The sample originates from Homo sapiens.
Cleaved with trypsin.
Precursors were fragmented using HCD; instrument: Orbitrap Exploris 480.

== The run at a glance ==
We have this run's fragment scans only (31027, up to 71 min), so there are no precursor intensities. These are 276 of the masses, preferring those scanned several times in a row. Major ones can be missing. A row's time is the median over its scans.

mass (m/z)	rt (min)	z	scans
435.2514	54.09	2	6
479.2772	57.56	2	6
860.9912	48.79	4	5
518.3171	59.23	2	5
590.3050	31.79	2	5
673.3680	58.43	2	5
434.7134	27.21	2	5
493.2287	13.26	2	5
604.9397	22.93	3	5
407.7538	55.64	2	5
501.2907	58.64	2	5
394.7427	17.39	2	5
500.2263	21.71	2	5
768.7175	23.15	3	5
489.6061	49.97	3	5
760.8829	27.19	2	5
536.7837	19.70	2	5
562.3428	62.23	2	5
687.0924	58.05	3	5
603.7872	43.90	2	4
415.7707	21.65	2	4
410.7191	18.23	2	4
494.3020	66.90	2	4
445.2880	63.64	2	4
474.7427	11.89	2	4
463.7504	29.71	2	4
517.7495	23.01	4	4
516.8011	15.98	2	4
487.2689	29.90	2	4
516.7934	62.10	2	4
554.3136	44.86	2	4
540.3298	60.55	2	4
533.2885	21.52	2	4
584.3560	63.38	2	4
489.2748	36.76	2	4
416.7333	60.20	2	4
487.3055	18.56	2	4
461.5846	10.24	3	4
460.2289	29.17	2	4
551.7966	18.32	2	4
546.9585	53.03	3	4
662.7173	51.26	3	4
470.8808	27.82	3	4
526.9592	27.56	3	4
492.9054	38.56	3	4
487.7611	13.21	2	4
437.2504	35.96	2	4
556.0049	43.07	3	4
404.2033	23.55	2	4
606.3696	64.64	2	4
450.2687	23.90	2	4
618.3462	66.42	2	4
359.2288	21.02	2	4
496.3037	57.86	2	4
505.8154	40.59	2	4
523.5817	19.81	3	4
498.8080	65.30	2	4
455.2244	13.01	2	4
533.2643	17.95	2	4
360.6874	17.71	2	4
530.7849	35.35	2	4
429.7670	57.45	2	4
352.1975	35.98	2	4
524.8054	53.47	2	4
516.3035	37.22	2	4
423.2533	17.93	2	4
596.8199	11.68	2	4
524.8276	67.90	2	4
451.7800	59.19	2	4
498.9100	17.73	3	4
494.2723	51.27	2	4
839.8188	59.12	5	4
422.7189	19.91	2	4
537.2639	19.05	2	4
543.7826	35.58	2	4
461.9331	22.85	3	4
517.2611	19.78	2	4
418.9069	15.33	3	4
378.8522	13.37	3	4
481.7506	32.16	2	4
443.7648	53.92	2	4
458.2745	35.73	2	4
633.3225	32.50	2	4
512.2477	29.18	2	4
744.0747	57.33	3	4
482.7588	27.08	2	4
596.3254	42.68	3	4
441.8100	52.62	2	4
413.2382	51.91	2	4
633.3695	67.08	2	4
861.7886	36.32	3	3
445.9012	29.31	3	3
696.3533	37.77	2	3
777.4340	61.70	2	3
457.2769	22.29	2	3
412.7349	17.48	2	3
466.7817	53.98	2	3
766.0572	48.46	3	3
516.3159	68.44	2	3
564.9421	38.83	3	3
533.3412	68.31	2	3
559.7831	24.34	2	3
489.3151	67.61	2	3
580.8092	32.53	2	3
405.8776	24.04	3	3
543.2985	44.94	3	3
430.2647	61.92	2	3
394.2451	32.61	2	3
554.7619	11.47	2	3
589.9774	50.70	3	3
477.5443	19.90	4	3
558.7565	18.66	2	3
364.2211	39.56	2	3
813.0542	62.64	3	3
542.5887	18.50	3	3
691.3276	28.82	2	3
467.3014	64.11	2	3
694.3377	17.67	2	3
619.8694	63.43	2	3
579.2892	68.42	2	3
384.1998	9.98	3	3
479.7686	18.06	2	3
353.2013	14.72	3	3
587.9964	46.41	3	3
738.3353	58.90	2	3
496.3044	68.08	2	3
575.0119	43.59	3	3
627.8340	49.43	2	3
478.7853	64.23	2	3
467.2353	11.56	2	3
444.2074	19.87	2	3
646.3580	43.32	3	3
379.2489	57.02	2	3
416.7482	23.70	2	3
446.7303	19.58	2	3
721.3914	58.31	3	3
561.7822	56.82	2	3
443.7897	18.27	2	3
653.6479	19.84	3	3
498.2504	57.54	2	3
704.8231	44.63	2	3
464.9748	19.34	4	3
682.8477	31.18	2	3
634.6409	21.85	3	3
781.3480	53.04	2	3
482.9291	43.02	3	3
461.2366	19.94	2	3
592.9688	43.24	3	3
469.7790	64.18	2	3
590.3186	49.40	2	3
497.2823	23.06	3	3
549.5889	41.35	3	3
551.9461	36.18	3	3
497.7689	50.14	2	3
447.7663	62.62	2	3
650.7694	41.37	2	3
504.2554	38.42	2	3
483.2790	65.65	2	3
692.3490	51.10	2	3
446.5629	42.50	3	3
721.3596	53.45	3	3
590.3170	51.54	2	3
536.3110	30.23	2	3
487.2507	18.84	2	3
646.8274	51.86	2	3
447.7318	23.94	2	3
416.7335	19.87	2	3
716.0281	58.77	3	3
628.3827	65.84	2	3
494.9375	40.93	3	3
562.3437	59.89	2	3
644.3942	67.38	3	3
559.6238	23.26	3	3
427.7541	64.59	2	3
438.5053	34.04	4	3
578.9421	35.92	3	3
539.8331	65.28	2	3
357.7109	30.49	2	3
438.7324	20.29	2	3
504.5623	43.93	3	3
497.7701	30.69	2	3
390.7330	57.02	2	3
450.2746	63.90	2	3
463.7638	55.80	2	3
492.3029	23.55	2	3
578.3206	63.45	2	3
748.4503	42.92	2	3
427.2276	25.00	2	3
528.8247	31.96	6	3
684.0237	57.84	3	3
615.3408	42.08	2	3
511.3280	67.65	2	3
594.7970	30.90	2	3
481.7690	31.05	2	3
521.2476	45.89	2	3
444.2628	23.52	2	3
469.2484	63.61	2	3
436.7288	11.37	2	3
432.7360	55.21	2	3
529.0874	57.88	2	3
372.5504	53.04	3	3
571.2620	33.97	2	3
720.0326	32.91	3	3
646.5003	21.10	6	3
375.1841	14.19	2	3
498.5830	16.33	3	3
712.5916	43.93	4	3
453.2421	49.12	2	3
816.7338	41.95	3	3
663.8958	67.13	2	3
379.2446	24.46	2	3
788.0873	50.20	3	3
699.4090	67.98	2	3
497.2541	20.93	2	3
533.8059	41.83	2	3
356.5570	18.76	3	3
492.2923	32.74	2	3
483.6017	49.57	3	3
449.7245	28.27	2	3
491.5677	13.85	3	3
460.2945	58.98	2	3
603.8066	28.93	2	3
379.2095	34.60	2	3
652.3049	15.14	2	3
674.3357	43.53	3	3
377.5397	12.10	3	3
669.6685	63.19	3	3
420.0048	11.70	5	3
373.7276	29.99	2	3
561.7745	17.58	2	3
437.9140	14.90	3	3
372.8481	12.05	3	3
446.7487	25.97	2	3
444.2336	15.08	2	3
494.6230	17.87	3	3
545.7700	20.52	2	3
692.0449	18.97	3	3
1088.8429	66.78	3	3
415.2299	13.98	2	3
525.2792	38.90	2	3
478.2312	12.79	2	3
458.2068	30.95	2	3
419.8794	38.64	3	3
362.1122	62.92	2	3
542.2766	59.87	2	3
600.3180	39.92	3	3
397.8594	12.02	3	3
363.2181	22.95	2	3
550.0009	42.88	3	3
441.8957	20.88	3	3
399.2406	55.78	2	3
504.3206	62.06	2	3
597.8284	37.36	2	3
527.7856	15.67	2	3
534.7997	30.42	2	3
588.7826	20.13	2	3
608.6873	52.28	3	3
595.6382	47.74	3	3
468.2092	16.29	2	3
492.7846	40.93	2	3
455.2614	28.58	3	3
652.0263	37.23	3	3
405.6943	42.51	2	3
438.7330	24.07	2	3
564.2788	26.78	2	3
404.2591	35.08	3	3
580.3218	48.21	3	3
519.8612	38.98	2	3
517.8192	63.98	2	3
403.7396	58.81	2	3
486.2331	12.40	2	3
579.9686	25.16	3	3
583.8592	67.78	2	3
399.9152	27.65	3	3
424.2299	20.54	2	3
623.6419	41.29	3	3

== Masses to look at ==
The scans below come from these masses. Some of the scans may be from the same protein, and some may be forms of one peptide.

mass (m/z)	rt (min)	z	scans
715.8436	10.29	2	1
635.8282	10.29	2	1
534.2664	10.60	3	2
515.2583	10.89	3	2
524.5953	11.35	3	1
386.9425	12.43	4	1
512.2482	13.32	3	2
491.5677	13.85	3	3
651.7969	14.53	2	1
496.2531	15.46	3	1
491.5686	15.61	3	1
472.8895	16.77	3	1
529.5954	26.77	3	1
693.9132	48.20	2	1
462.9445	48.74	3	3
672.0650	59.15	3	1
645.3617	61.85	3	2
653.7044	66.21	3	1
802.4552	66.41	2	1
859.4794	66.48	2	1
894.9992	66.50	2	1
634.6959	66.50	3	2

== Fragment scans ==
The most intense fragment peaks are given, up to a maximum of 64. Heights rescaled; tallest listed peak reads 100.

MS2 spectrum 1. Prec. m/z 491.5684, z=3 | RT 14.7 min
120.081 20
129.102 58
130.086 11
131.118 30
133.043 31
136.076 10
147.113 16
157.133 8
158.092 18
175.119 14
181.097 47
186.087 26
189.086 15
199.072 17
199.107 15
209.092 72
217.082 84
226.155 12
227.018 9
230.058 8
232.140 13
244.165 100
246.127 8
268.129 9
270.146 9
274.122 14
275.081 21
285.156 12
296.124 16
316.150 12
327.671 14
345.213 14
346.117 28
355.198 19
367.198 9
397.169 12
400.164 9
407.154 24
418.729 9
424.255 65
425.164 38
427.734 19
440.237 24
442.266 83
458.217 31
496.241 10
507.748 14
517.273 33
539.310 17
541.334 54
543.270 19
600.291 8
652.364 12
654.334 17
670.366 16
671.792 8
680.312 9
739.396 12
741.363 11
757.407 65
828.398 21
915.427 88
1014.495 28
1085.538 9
Top hit: IC(cam)NAVSSSHGLD(cam)R (65%) / IC(cam)NAVSSSH(cam)GLDR (5%)
The fragments leave the site open.
Fragment annotation (best match): 175.119 y1, 517.273 y4, 654.334 y5, 327.671 y5^2, 741.363 y6, 828.398 y7, 915.427 y8, 458.217 y8^2, 1014.495 y9, 507.748 y9^2, 1085.538 y10, 543.270 y10^2, 600.291 y11^2, 680.312 y12^2, 274.122 b2, 158.092 y1-17, 671.792 y12-17^2, 246.127 a2, 285.156 int(NAV), 346.117 int(C(cam)NA), 133.043 C(cam) immonium

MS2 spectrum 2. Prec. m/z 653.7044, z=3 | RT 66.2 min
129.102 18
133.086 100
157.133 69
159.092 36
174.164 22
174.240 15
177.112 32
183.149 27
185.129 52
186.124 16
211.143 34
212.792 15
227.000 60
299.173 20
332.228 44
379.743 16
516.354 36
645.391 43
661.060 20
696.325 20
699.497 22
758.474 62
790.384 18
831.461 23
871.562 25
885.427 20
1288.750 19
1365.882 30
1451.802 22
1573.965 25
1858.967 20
Top hit: LANPLYTEWILEAIK(cam)K (40%)
Fragment annotation: 332.228 y2, 516.354 y4, 645.391 y5, 758.474 y6, 379.743 y6^2, 871.562 y7, 185.129 b2, 299.173 b3, 129.102 y1-18, 885.427 b8-17, 157.133 a2, 183.149 int(PL-28), 211.143 int(PL), 790.384 int(PLYTEW), 159.092 W immonium

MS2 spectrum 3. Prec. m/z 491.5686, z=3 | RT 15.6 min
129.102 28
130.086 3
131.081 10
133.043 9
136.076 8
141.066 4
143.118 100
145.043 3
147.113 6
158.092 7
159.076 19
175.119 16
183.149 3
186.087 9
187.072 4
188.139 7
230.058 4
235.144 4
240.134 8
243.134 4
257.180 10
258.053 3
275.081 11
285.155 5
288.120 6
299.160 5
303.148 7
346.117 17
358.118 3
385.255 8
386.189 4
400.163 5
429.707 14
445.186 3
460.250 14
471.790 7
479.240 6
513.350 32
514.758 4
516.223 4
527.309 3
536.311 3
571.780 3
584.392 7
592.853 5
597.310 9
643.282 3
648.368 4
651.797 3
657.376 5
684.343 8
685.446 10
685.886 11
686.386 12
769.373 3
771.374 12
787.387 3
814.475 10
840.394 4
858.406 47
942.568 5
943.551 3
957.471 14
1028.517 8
Top hit: (cam)-IC(cam)NAVSSSHGLDR (90%)
Fragment annotation: 175.119 y1, 460.250 y4, 597.310 y5, 299.160 y5^2, 684.343 y6, 771.374 y7, 386.189 y7^2, 858.406 y8, 429.707 y8^2, 957.471 y9, 479.240 y9^2, 1028.517 y10, 514.758 y10^2, 571.780 y11^2, 651.797 y12^2, 445.186 b3, 516.223 b4, 158.092 y1-17, 840.394 y8-18, 643.282 y12-17^2, 143.118 a1, 303.148 a2, 186.087 int(NA), 275.081 int(C(cam)N), 285.155 int(NAV), 346.117 int(C(cam)NA), 133.043 C(cam) immonium

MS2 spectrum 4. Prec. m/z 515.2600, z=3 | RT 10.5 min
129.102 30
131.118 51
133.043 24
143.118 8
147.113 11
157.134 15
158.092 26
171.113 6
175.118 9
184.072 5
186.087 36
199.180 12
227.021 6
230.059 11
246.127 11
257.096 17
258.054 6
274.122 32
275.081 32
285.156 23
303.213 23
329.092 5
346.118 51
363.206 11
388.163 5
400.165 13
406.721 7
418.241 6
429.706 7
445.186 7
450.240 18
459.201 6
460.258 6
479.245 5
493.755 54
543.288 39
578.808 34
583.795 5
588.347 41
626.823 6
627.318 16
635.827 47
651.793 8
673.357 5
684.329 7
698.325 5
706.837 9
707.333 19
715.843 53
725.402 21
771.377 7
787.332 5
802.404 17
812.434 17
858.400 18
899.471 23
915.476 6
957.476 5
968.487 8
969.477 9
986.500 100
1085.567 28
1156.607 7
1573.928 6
Top hit: IC(cam)NAVSSSHGLDRK (99%)
Fragment annotation: 147.113 y1, 303.213 y2, 418.241 y3, 588.347 y5, 725.402 y6, 363.206 y6^2, 812.434 y7, 406.721 y7^2, 899.471 y8, 450.240 y8^2, 986.500 y9, 493.755 y9^2, 1085.567 y10, 543.288 y10^2, 1156.607 y11, 578.808 y11^2, 635.827 y12^2, 715.843 y13^2, 274.122 b2, 388.163 b3, 459.201 b4, 129.102 y1-18, 968.487 y9-18, 969.477 y9-17, 626.823 y12-18^2, 627.318 y12-17^2, 706.837 y13-18^2, 707.333 y13-17^2, 246.127 a2, 143.118 int(AV-28), 158.092 int(NA-28), 171.113 int(AV), 186.087 int(NA), 275.081 int(C(cam)N), 285.156 int(NAV), 346.118 int(C(cam)NA), 445.186 int(C(cam)NAV), 133.043 C(cam) immonium

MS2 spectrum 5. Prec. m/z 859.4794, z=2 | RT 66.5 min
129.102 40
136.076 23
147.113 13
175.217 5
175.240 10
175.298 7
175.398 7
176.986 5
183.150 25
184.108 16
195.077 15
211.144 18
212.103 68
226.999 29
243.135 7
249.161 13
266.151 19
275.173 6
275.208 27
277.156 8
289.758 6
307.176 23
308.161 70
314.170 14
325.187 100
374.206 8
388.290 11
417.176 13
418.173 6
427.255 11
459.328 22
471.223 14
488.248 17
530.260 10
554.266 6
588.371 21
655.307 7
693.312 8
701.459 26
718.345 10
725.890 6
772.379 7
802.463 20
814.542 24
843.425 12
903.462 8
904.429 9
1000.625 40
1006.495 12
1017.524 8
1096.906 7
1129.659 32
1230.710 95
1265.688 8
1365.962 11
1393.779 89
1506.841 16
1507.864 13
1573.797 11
Top hit: NPLYTEWILEAIKK (99%)
Fragment annotation: 147.113 y1, 275.208 y2, 388.290 y3, 459.328 y4, 588.371 y5, 701.459 y6, 814.542 y7, 1000.625 y8, 1129.659 y9, 1230.710 y10, 1393.779 y11, 1506.841 y12, 802.463 y13^2, 212.103 b2, 325.187 b3, 488.248 b4, 718.345 b6, 904.429 b7, 129.102 y1-18, 195.077 b2-17, 307.176 b3-18, 308.161 b3-17, 471.223 b4-17, 184.108 a2, 183.150 int(PL-28), 211.144 int(PL), 243.135 int(LE), 249.161 int(LY-28), 277.156 int(LY), 314.170 int(LEA), 374.206 int(PLY), 417.176 int(TEW), 427.255 int(ILEA), 530.260 int(TEWI), 136.076 Y immonium

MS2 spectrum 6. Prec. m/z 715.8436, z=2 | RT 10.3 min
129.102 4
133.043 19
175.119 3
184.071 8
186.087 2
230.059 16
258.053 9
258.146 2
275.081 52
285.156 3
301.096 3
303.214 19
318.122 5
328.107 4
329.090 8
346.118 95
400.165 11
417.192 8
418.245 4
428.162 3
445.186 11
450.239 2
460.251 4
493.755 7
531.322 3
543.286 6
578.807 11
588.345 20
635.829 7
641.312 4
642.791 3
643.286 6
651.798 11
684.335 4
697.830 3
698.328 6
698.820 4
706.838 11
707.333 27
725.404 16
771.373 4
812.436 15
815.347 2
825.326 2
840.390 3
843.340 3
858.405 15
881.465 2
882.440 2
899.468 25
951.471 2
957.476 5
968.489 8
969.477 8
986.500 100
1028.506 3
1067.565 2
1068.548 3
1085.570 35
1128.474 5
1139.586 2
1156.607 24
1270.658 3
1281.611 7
Relative to scan 4, this peptide measures about 113.09 Da lighter. The peaks in common include that scan's y8^2, y9, y9^2, y10, y10^2, y11, y11^2 and y12^2. Moved by the same mass: that scan's b3 to 275.081 (b2 here), b4 to 346.118 (b3 here).
Top hit: C(cam)NAVSSSHGLDRK (99%)
Fragment annotation: 303.214 y2, 418.245 y3, 531.322 y4, 588.345 y5, 725.404 y6, 812.436 y7, 899.468 y8, 450.239 y8^2, 986.500 y9, 493.755 y9^2, 1085.570 y10, 543.286 y10^2, 1156.607 y11, 578.807 y11^2, 1270.658 y12, 635.829 y12^2, 275.081 b2, 346.118 b3, 445.186 b4, 843.340 b8, 1128.474 b11, 642.791 b12^2, 129.102 y1-18, 881.465 y8-18, 882.440 y8-17, 968.489 y9-18, 969.477 y9-17, 1067.565 y10-18, 1068.548 y10-17, 1139.586 y11-17, 258.053 b2-17, 328.107 b3-18, 329.090 b3-17, 428.162 b4-17, 825.326 b8-18, 133.043 a1, 318.122 a3, 417.192 a4, 815.347 a8, 706.838 precursor-18^2, 707.333 precursor-17^2, 186.087 int(NA), 258.146 int(AVS), 285.156 int(NAV)

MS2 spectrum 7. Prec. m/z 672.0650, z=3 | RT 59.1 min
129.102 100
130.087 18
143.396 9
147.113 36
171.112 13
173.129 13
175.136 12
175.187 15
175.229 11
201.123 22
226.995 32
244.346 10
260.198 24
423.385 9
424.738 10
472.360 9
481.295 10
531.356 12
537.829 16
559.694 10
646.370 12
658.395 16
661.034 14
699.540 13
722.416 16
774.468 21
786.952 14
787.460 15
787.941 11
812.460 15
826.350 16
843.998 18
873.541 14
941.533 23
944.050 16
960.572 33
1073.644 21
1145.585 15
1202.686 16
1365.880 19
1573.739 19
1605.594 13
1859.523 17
Top hit: KTVLEQLELSVKDGTILK (99%)
Fragment annotation: 147.113 y1, 260.198 y2, 531.356 y5, 646.370 y6, 774.468 y7, 873.541 y8, 960.572 y9, 1073.644 y10, 1202.686 y11, 658.395 y12^2, 722.416 y13^2, 786.952 y14^2, 941.533 b8, 129.102 y1-18, 130.087 y1-17, 812.460 b15-18^2, 787.460 y14^2 iso1

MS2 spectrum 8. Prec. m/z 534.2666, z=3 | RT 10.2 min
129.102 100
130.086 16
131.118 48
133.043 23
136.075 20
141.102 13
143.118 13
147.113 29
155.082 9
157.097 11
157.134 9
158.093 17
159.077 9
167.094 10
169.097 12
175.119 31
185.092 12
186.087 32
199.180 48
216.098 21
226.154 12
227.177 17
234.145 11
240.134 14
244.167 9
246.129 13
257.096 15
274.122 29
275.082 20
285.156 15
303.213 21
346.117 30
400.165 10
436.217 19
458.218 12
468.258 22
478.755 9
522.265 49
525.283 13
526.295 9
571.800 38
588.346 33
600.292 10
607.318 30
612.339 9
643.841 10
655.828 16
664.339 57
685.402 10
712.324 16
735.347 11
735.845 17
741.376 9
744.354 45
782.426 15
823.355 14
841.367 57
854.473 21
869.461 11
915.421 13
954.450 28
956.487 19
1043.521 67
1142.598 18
Compared with scan 4, the neutral mass is about 57.02 Da heavier. Shared peaks include that scan's b2, y1, y2 and y5. Shifted by that mass, divided by the ion's charge: scan 4's y6 to 782.426, y7 to 869.461, y8 to 956.487, y9 to 1043.521, y9^2 to 522.265.
Top hit: IC(cam)NAVSSSH(cam)GLDRK (70%)
Fragment annotation: 147.113 y1, 303.213 y2, 588.346 y5, 782.426 y6, 869.461 y7, 956.487 y8, 1043.521 y9, 522.265 y9^2, 1142.598 y10, 571.800 y10^2, 607.318 y11^2, 664.339 y12^2, 744.354 y13^2, 274.122 b2, 129.102 y1-18, 130.086 y1-17, 655.828 y12-17^2, 735.347 y13-18^2, 735.845 y13-17^2, 246.129 a2, 285.156 int(NAV), 346.117 int(C(cam)NA), 133.043 C(cam) immonium

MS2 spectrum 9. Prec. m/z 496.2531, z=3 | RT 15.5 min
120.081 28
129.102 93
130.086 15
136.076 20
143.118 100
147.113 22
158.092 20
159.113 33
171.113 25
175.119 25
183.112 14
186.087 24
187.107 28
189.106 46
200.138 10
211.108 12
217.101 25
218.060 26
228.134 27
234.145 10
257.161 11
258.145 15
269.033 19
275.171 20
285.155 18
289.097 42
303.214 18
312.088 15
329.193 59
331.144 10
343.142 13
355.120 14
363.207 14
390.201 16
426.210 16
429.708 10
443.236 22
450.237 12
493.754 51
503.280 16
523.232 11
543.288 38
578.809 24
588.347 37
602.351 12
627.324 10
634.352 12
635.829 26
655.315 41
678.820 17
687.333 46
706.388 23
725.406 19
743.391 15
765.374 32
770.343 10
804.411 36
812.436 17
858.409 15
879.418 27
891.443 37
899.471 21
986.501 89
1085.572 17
Relative to scan 4, the neutral mass is about 57.02 Da lighter. Shared peaks include scan 4's y8, y8^2, y9, y9^2, y10, y10^2, y11^2 and y12^2. Moved by the same mass, divided by the ion's charge: that scan's b2 to 217.101, b3 to 331.144, y13^2 to 687.333.
Top hit: ICNAVSSSHGLDRK (99%)
Fragment annotation: 147.113 y1, 303.214 y2, 588.347 y5, 725.406 y6, 363.207 y6^2, 812.436 y7, 899.471 y8, 450.237 y8^2, 986.501 y9, 493.754 y9^2, 1085.572 y10, 543.288 y10^2, 578.809 y11^2, 635.829 y12^2, 687.333 y13^2, 217.101 b2, 331.144 b3, 129.102 y1-18, 130.086 y1-17, 257.161 y4-18^2, 678.820 y13-17^2, 189.106 a2, 258.145 int(AVS), 285.155 int(NAV), 289.097 int(CNA)

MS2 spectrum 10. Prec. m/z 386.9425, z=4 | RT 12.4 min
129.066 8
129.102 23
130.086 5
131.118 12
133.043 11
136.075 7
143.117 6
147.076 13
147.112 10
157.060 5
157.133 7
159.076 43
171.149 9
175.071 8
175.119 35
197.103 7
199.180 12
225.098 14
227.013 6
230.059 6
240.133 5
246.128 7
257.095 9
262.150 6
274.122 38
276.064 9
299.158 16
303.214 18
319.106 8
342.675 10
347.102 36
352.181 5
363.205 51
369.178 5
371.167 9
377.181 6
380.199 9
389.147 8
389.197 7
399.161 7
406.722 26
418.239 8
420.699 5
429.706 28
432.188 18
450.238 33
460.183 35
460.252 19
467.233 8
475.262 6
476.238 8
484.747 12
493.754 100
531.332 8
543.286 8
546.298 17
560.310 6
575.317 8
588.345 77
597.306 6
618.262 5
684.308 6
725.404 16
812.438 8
Against scan 4, the neutral mass is about 0.98 Da heavier. Shared peaks include that scan's y5, y6, y6^2, y7, y7^2, y8^2, y9^2 and y10^2. Shifted by that mass: scan 4's b3 to 389.147, b4 to 460.183.
Top hit: IC(cam)N(deam)AVSSSHGLDRK (98%)
Fragment annotation: 147.112 y1, 303.214 y2, 418.239 y3, 588.345 y5, 725.404 y6, 363.205 y6^2, 812.438 y7, 406.722 y7^2, 450.238 y8^2, 493.754 y9^2, 543.286 y10^2, 274.122 b2, 389.147 b3, 460.183 b4, 129.102 y1-18, 130.086 y1-17, 484.747 y9-18^2, 246.128 a2, 432.188 a4, 147.076 int(SS-28), 157.060 int(SS-18), 175.071 int(SS), 197.103 int(SH-28), 225.098 int(SH), 276.064 int(C(cam)N(deam)), 347.102 int(C(cam)N(deam)A), 399.161 int(SSSH), 133.043 C(cam) immonium

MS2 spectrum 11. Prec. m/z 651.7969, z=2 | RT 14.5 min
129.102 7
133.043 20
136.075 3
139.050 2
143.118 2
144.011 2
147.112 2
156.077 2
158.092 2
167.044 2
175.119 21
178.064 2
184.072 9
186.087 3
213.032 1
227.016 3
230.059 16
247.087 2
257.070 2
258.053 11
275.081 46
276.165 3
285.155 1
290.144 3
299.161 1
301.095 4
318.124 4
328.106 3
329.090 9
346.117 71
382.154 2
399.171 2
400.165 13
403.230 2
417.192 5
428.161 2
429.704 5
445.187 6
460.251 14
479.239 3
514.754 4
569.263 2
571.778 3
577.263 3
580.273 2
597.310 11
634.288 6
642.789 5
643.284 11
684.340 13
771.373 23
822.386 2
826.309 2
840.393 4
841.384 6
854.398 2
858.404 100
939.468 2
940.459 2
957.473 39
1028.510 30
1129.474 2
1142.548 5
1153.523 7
Against scan 6, this peptide measures about 128.09 Da lighter. Recurring here: scan 6's b2, b3 and b4. Moved by the same mass: that scan's y2 to 175.119 (y1 here), y3 to 290.144 (y2 here), y4 to 403.230 (y3 here), y5 to 460.251 (y4 here), y6 to 597.310 (y5 here).
Top hit: C(cam)NAVSSSHGLDR (99%)
Fragment annotation: 175.119 y1, 290.144 y2, 403.230 y3, 460.251 y4, 597.310 y5, 684.340 y6, 771.373 y7, 858.404 y8, 429.704 y8^2, 957.473 y9, 479.239 y9^2, 1028.510 y10, 514.754 y10^2, 1142.548 y11, 571.778 y11^2, 275.081 b2, 346.117 b3, 445.187 b4, 158.092 y1-17, 840.393 y8-18, 841.384 y8-17, 939.468 y9-18, 257.070 b2-18, 258.053 b2-17, 328.106 b3-18, 329.090 b3-17, 428.161 b4-17, 826.309 b8-17, 133.043 a1, 247.087 a2, 318.124 a3, 417.192 a4, 642.789 precursor-18^2, 643.284 precursor-17^2, 186.087 int(NA), 285.155 int(NAV)

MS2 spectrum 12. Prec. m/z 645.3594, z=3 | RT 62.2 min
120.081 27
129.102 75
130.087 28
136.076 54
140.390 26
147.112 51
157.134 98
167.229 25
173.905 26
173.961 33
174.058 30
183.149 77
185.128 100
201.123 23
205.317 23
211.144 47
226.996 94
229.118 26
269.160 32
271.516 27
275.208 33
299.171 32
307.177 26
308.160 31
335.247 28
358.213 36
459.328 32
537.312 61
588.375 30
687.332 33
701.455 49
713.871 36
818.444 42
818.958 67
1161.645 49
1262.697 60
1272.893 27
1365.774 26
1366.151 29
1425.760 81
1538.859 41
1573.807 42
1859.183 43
Relative to scan 5, this peptide measures about 216.11 Da heavier. The peaks in common include scan 5's y1, y2, y4, y5 and y6.
Top hit: LANPLYTEW(diox)ILEAIKK (85%)
Fragment annotation: 147.112 y1, 275.208 y2, 459.328 y4, 588.375 y5, 701.455 y6, 1161.645 y9, 1262.697 y10, 1425.760 y11, 1538.859 y12, 818.444 y13^2, 185.128 b2, 299.171 b3, 129.102 y1-18, 130.087 y1-17, 157.134 a2, 183.149 int(PL-28), 211.144 int(PL), 136.076 Y immonium

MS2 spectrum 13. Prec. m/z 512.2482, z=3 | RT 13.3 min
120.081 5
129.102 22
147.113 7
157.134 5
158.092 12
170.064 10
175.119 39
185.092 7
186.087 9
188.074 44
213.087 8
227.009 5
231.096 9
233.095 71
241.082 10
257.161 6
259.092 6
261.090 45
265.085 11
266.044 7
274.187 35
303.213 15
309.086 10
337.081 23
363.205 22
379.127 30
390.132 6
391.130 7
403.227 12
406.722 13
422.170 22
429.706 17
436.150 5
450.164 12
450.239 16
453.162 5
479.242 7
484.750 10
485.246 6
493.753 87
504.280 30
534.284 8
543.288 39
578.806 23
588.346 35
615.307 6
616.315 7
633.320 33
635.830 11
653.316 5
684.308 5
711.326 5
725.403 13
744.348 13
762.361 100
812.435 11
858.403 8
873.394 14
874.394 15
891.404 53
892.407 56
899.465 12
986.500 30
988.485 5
Relative to scan 4, the neutral mass is about 9.04 Da lighter. The peaks in common include that scan's y7^2, y8, y8^2, y9, y9^2, y10^2, y11^2 and y12^2. Shifted by that mass, divided by the ion's charge: that scan's b2 to 265.085, b3 to 379.127, b4 to 450.164, y13^2 to 711.326.
Top hit: IC(triox)NAVSSSHGLDRK (90%)
Fragment annotation: 147.113 y1, 303.213 y2, 588.346 y5, 725.403 y6, 363.205 y6^2, 812.435 y7, 406.722 y7^2, 899.465 y8, 450.239 y8^2, 986.500 y9, 493.753 y9^2, 543.288 y10^2, 578.806 y11^2, 635.830 y12^2, 711.326 y13^2, 265.085 b2, 379.127 b3, 450.164 b4, 129.102 y1-18, 257.161 y4-18^2, 484.750 y9-18^2, 485.246 y9-17^2, 534.284 y10-18^2, 422.170 a4, 337.081 int(C(triox)NA), 436.150 int(C(triox)NAV)

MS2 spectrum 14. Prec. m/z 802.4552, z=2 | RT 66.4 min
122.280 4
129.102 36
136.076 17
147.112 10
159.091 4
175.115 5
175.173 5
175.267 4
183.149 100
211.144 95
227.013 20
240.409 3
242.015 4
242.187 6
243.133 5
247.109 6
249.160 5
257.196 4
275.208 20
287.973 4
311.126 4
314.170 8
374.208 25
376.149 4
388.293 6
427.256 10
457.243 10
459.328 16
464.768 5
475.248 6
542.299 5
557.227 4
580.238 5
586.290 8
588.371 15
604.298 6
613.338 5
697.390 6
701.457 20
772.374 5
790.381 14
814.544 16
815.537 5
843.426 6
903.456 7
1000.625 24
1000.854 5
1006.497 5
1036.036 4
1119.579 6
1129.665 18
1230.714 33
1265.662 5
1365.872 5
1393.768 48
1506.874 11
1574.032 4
Relative to scan 5, this peptide measures about 114.05 Da lighter. The peaks in common include that scan's y5, y6, y7, y8, y9, y10, y11 and y12. Moved by the same mass: scan 5's b3 to 211.144 (b2 here), b4 to 374.208 (b3 here), b6 to 604.298 (b5 here), b7 to 790.381 (b6 here).
Top hit: PLYTEWILEAIKK (99%)
Fragment annotation: 147.112 y1, 275.208 y2, 388.293 y3, 459.328 y4, 588.371 y5, 701.457 y6, 814.544 y7, 1000.625 y8, 1129.665 y9, 1230.714 y10, 1393.768 y11, 697.390 y11^2, 1506.874 y12, 211.144 b2, 374.208 b3, 475.248 b4, 604.298 b5, 790.381 b6, 903.456 b7, 129.102 y1-18, 257.196 y2-18, 457.243 b4-18, 586.290 b5-18, 772.374 b6-18, 183.149 a2, 242.187 int(IK), 243.133 int(LE), 314.170 int(LEA), 427.256 int(ILEA), 542.299 int(EWIL), 580.238 int(YTEW), 136.076 Y immonium, 159.091 W immonium

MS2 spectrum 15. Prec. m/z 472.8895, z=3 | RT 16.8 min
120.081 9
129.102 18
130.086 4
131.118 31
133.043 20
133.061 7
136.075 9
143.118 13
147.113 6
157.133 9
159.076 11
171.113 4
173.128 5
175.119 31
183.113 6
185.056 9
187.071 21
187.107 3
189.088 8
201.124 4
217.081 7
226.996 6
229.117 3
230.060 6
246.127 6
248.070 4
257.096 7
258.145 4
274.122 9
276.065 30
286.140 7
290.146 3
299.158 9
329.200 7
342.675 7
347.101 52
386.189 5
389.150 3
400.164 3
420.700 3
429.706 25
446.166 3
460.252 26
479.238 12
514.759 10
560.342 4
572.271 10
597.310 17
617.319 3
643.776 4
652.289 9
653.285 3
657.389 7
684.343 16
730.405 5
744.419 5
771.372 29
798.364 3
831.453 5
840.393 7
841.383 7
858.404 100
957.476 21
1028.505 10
Compared with scan 3, this peptide measures about 56.04 Da lighter. Recurring here: that scan's y7, y7^2, y8, y8^2, y9, y9^2, y10 and y10^2. Moved by the same mass: scan 3's b3 to 389.150.
Top hit: IC(cam)N(deam)AVSSSHGLDR (99%)
Fragment annotation: 175.119 y1, 290.146 y2, 460.252 y4, 597.310 y5, 299.158 y5^2, 684.343 y6, 342.675 y6^2, 771.372 y7, 386.189 y7^2, 858.404 y8, 429.706 y8^2, 957.476 y9, 479.238 y9^2, 1028.505 y10, 514.759 y10^2, 572.271 y11^2, 652.289 y12^2, 274.122 b2, 389.150 b3, 840.393 y8-18, 841.383 y8-17, 420.700 y8-18^2, 643.776 y12-17^2, 246.127 a2, 143.118 int(AV-28), 159.076 int(N(deam)A-28), 171.113 int(AV), 187.071 int(N(deam)A), 187.107 int(VS), 201.124 int(LD-28), 229.117 int(LD), 248.070 int(C(cam)N(deam)-28), 258.145 int(AVS), 276.065 int(C(cam)N(deam)), 286.140 int(N(deam)AV), 347.101 int(C(cam)N(deam)A), 446.166 int(C(cam)N(deam)AV), 133.043 C(cam) immonium

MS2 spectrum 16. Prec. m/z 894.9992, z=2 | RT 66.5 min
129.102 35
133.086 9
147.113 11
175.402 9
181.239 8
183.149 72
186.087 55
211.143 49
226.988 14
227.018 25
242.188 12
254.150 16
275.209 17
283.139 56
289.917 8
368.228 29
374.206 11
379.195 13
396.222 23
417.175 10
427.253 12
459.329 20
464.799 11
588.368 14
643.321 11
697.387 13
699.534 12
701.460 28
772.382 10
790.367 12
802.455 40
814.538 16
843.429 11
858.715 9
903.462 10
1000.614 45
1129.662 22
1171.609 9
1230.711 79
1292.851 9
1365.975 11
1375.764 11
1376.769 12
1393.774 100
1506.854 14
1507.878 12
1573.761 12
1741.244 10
Compared with scan 5, the neutral mass is about 71.04 Da heavier. Shared peaks include scan 5's y6, y7, y8, y9, y10, y11, y12 and y13^2. Moved by the same mass: that scan's b2 to 283.139 (b3 here), b3 to 396.222 (b4 here).
Top hit: ANPLYTEWILEAIKK (99%)
Fragment annotation: 147.113 y1, 275.209 y2, 459.329 y4, 588.368 y5, 701.460 y6, 814.538 y7, 1000.614 y8, 1129.662 y9, 1230.711 y10, 1393.774 y11, 697.387 y11^2, 1506.854 y12, 802.455 y13^2, 186.087 b2, 283.139 b3, 396.222 b4, 129.102 y1-18, 1375.764 y11-18, 379.195 b4-17, 368.228 a4, 183.149 int(PL-28), 211.143 int(PL), 242.188 int(IK), 374.206 int(PLY), 417.175 int(TEW), 427.253 int(ILEA), 1376.769 y11-18 iso1

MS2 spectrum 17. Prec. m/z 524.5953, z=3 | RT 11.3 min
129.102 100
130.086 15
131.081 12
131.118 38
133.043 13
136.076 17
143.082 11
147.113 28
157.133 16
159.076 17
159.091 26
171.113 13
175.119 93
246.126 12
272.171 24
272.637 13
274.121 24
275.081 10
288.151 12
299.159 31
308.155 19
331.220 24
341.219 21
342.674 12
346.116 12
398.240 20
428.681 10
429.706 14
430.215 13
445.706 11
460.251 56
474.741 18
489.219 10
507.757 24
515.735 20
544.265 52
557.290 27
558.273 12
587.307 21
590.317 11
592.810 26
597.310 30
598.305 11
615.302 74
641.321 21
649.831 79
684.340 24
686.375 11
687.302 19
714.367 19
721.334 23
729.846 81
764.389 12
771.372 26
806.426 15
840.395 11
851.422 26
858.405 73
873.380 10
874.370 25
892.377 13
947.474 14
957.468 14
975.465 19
Compared with scan 3, this peptide measures about 99.08 Da heavier. The peaks in common include scan 3's y4, y5, y5^2, y6, y7, y8, y8^2 and y9. Shifted by that mass: scan 3's b3 to 544.265 (b4 here), b4 to 615.302 (b5 here).
Top hit: RIC(cam)NAVSSSHGLDR (99%)
Fragment annotation: 175.119 y1, 460.251 y4, 597.310 y5, 299.159 y5^2, 684.340 y6, 342.674 y6^2, 771.372 y7, 858.405 y8, 429.706 y8^2, 957.468 y9, 544.265 b4, 272.637 b4^2, 615.302 b5, 308.155 b5^2, 714.367 b6, 975.465 b9, 840.395 y8-18, 587.307 a5, 686.375 a6, 947.474 a9, 346.116 int(C(cam)NA), 133.043 C(cam) immonium

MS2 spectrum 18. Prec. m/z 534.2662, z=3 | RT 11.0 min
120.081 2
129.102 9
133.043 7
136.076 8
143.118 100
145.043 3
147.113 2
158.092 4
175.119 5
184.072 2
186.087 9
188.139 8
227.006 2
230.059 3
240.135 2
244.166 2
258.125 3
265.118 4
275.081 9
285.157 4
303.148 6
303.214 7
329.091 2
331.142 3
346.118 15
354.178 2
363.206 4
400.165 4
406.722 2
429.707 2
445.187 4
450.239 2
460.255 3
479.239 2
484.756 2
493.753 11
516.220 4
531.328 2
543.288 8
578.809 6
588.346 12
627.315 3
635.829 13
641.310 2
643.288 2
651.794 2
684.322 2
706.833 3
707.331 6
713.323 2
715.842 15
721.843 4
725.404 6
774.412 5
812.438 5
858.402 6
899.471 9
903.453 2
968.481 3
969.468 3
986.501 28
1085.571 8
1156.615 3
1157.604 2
Compared with scan 4, this peptide measures about 57.02 Da heavier. Shared peaks include that scan's y9, y9^2, y10, y10^2, y11, y11^2, y12^2 and y13^2. Shifted by that mass: scan 4's b2 to 331.142, b3 to 445.187, b4 to 516.220.
Top hit: (cam)-IC(cam)NAVSSSHGLDRK (85%)
Fragment annotation: 147.113 y1, 303.214 y2, 531.328 y4, 588.346 y5, 725.404 y6, 363.206 y6^2, 812.438 y7, 406.722 y7^2, 899.471 y8, 450.239 y8^2, 986.501 y9, 493.753 y9^2, 1085.571 y10, 543.288 y10^2, 1156.615 y11, 578.809 y11^2, 635.829 y12^2, 715.842 y13^2, 331.142 b2, 445.187 b3, 516.220 b4, 129.102 y1-18, 969.468 y9-17, 627.315 y12-17^2, 706.833 y13-18^2, 707.331 y13-17^2, 143.118 a1, 303.148 a2, 158.092 int(NA-28), 186.087 int(NA), 275.081 int(C(cam)N), 285.157 int(NAV), 346.118 int(C(cam)NA), 133.043 C(cam) immonium

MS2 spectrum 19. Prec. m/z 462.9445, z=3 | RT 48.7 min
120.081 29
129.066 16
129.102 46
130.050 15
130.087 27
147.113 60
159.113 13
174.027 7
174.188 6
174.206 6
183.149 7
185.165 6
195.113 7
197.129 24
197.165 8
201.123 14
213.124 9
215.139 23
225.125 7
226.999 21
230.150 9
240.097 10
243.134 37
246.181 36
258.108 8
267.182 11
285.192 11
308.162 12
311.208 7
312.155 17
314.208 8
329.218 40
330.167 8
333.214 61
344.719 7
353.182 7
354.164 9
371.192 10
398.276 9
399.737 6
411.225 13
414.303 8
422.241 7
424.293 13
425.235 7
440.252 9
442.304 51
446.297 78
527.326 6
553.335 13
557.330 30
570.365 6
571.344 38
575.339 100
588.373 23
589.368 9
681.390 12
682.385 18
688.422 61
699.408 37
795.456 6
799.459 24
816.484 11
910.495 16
Compared with scan 7, this peptide measures about 627.36 Da lighter. Shared peaks include scan 7's y1. Shifted by that mass, divided by the ion's charge: that scan's y8 to 246.181 (y2 here), y9 to 333.214 (y3 here), y11 to 575.339 (y5 here), y12^2 to 344.719 (y6^2 here).
Top hit: KTVLEQLELSVK (99%)
Fragment annotation: 147.113 y1, 246.181 y2, 333.214 y3, 446.297 y4, 575.339 y5, 688.422 y6, 344.719 y6^2, 816.484 y7, 230.150 b2, 329.218 b3, 442.304 b4, 571.344 b5, 699.408 b6, 129.102 y1-18, 130.087 y1-17, 215.139 y4-17^2, 557.330 y5-18, 799.459 y7-17, 399.737 y7-18^2, 213.124 b2-17, 311.208 b3-18, 424.293 b4-18, 553.335 b5-18, 681.390 b6-18, 682.385 b6-17, 795.456 b7-17, 201.123 int(TV), 225.125 int(LE-18), 240.097 int(EQ-18), 243.134 int(LE), 258.108 int(EQ), 312.155 int(ELS-18), 314.208 int(TVL), 330.167 int(ELS), 353.182 int(LEQ-18), 371.192 int(LEQ)

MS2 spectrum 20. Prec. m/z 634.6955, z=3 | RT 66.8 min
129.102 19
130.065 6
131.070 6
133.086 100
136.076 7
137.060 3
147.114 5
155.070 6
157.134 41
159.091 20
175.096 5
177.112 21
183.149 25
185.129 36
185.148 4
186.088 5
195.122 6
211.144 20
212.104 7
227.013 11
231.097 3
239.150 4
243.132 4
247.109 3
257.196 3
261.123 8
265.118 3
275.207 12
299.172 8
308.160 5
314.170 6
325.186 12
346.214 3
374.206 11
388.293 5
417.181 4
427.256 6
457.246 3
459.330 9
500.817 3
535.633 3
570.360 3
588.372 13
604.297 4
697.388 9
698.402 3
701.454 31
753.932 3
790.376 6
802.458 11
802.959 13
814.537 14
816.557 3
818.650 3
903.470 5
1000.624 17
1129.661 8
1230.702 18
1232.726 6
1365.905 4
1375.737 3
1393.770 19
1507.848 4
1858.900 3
Compared with scan 12, this peptide measures about 31.99 Da lighter. Shared peaks include that scan's b2, b3, y1, y2, y4, y5 and y6. Shifted by that mass, divided by the ion's charge: that scan's y9 to 1129.661, y10 to 1230.702, y11 to 1393.770, y13^2 to 802.458.
Top hit: LANPLYTEWILEAIKK (99%)
Fragment annotation: 147.114 y1, 275.207 y2, 388.293 y3, 459.330 y4, 588.372 y5, 701.454 y6, 814.537 y7, 1000.624 y8, 500.817 y8^2, 1129.661 y9, 1230.702 y10, 1393.770 y11, 697.388 y11^2, 753.932 y12^2, 802.458 y13^2, 185.129 b2, 299.172 b3, 129.102 y1-18, 257.196 y2-18, 570.360 y5-18, 157.134 a2, 183.149 int(PL-28), 186.088 int(AN), 211.144 int(PL), 212.104 int(NP), 231.097 int(TE), 243.132 int(LE), 247.109 int(YT-18), 265.118 int(YT), 314.170 int(LEA), 325.186 int(NPL), 374.206 int(PLY), 427.256 int(ILEA), 604.297 int(PLYTE), 790.376 int(PLYTEW), 136.076 Y immonium, 159.091 W immonium, 802.959 y13^2 iso1

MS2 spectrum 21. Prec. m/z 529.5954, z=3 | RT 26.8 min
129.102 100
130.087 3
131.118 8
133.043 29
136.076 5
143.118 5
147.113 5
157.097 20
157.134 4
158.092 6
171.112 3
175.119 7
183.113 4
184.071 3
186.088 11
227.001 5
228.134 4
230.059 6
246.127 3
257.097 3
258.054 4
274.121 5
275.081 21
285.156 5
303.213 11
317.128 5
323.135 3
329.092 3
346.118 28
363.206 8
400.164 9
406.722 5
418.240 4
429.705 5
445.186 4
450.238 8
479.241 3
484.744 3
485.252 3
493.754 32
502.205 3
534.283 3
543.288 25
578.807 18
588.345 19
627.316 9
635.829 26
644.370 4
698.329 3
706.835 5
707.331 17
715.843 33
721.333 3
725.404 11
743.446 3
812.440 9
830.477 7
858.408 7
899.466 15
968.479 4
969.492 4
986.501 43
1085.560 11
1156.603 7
Relative to scan 18, the neutral mass is about 14.01 Da lighter. Recurring here: that scan's y9, y9^2, y10, y10^2, y11, y11^2, y12^2 and y13^2. Moved by the same mass: scan 18's b2 to 317.128, b4 to 502.205.
Top hit: (carb)-IC(cam)NAVSSSHGLDRK (85%)
Fragment annotation: 147.113 y1, 303.213 y2, 418.240 y3, 588.345 y5, 725.404 y6, 363.206 y6^2, 812.440 y7, 406.722 y7^2, 899.466 y8, 450.238 y8^2, 986.501 y9, 493.754 y9^2, 1085.560 y10, 543.288 y10^2, 1156.603 y11, 578.807 y11^2, 635.829 y12^2, 715.843 y13^2, 157.097 b1, 317.128 b2, 502.205 b4, 130.087 y1-17, 484.744 y9-18^2, 534.283 y10-18^2, 627.316 y12-17^2, 706.835 y13-18^2, 707.331 y13-17^2, 129.102 a1, 143.118 int(AV-28), 158.092 int(NA-28), 171.112 int(AV), 186.088 int(NA), 275.081 int(C(cam)N), 285.156 int(NAV), 346.118 int(C(cam)NA), 445.186 int(C(cam)NAV), 133.043 C(cam) immonium

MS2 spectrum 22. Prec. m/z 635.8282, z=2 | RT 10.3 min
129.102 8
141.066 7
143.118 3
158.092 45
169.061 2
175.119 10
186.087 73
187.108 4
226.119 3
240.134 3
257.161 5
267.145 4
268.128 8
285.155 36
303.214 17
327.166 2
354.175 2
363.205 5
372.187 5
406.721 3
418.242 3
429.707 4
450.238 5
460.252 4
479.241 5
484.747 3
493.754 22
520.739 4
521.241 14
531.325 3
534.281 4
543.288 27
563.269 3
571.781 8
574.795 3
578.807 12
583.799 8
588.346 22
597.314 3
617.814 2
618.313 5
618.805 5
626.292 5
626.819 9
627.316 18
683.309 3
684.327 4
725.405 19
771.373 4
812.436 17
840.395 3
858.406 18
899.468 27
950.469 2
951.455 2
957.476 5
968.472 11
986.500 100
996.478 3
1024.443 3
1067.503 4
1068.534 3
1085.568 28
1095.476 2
Compared with scan 6, this peptide measures about 160.03 Da lighter. Shared peaks include that scan's y7, y8, y8^2, y9, y9^2, y10, y10^2 and y11^2. Shifted by that mass: scan 6's b3 to 186.087 (b2 here), b4 to 285.155 (b3 here), b8 to 683.309 (b7 here).
Top hit: NAVSSSHGLDRK (99%)
Fragment annotation: 303.214 y2, 418.242 y3, 531.325 y4, 588.346 y5, 725.405 y6, 363.205 y6^2, 812.436 y7, 406.721 y7^2, 899.468 y8, 450.238 y8^2, 986.500 y9, 493.754 y9^2, 1085.568 y10, 543.288 y10^2, 578.807 y11^2, 186.087 b2, 285.155 b3, 372.187 b4, 683.309 b7, 129.102 y1-18, 484.747 y9-18^2, 1068.534 y10-17, 534.281 y10-18^2, 169.061 b2-17, 267.145 b3-18, 268.128 b3-17, 354.175 b4-18, 158.092 a2, 257.161 a3, 626.819 precursor-18^2, 627.316 precursor-17^2, 187.108 int(VS)

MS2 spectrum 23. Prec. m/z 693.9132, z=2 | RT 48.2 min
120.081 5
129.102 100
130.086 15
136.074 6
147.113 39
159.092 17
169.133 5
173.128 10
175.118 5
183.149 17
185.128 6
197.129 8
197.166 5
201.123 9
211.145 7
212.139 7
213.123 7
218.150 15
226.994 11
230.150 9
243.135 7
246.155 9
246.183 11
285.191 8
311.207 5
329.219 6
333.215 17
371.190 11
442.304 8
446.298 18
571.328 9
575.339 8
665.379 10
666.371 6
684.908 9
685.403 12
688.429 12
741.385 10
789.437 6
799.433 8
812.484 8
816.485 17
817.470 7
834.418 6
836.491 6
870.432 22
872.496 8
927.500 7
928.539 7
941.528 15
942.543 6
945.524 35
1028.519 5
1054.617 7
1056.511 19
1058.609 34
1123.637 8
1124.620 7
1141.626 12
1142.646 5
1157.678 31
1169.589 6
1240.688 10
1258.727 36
Same neutral mass as scan 19, at another charge. The peaks in common include scan 19's b4, y1, y2, y3, y4, y5, y6 and y7.
Top hit: KTVLEQLELSVK (99%)
Fragment annotation: 147.113 y1, 246.183 y2, 333.215 y3, 446.298 y4, 575.339 y5, 688.429 y6, 816.485 y7, 945.524 y8, 1058.609 y9, 1157.678 y10, 1258.727 y11, 230.150 b2, 329.219 b3, 442.304 b4, 812.484 b7, 941.528 b8, 1054.617 b9, 571.328 b10^2, 129.102 y1-18, 130.086 y1-17, 212.139 b2-18, 213.123 b2-17, 311.207 b3-18, 1123.637 b10-18, 1124.620 b10-17, 684.908 precursor-18^2, 685.403 precursor-17^2, 173.128 int(TV-28), 201.123 int(TV), 243.135 int(LE)

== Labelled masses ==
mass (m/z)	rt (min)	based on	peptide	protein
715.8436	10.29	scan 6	C(cam)NAVSSSHGLDRK	KAT6A
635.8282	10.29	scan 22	NAVSSSHGLDRK	KAT6A
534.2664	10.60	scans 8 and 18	(cam)-IC(cam)NAVSSSHGLDRK	KAT6A
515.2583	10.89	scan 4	IC(cam)NAVSSSHGLDRK	KAT6A
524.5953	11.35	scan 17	RIC(cam)NAVSSSHGLDR	KAT6A
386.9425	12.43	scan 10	IC(cam)N(deam)AVSSSHGLDRK	KAT6A
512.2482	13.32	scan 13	IC(triox)NAVSSSHGLDRK	KAT6A
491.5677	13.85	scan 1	IC(cam)NAVSSSHGLD(cam)R (uncertain)	KAT6A, if the peptide is right
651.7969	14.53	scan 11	C(cam)NAVSSSHGLDR	KAT6A
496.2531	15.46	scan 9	ICNAVSSSHGLDRK	KAT6A
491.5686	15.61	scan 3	(cam)-IC(cam)NAVSSSHGLDR	KAT6A
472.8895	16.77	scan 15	IC(cam)N(deam)AVSSSHGLDR	KAT6A
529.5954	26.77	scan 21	(carb)-IC(cam)NAVSSSHGLDRK	KAT6A
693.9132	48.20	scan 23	KTVLEQLELSVK	KAT6A
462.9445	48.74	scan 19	KTVLEQLELSVK	KAT6A
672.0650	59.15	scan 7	KTVLEQLELSVKDGTILK	KAT6A
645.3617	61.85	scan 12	LANPLYTEW(diox)ILEAIKK	KAT6A
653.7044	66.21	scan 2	LANPLYTEWILEAIK(cam)K (only a guess)	KAT6A, if the peptide is right
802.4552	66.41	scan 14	PLYTEWILEAIKK	KAT6A
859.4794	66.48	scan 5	NPLYTEWILEAIKK	KAT6A
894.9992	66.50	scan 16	ANPLYTEWILEAIKK	KAT6A
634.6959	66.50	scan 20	LANPLYTEWILEAIKK	KAT6A

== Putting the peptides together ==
- Scans 3, 4, 5, 6, 7, 9, 10, 11, 12, 13, 14, 15, 16, 17, 18, 19, 20, 21, 22 and 23: 12 peptides of Histone acetyltransferase KAT6A (KAT6A, Q92794). These scans cover residues 4-19 and 31-62 of its 2004 residues. Scans 1, 2 and 8 may belong here too.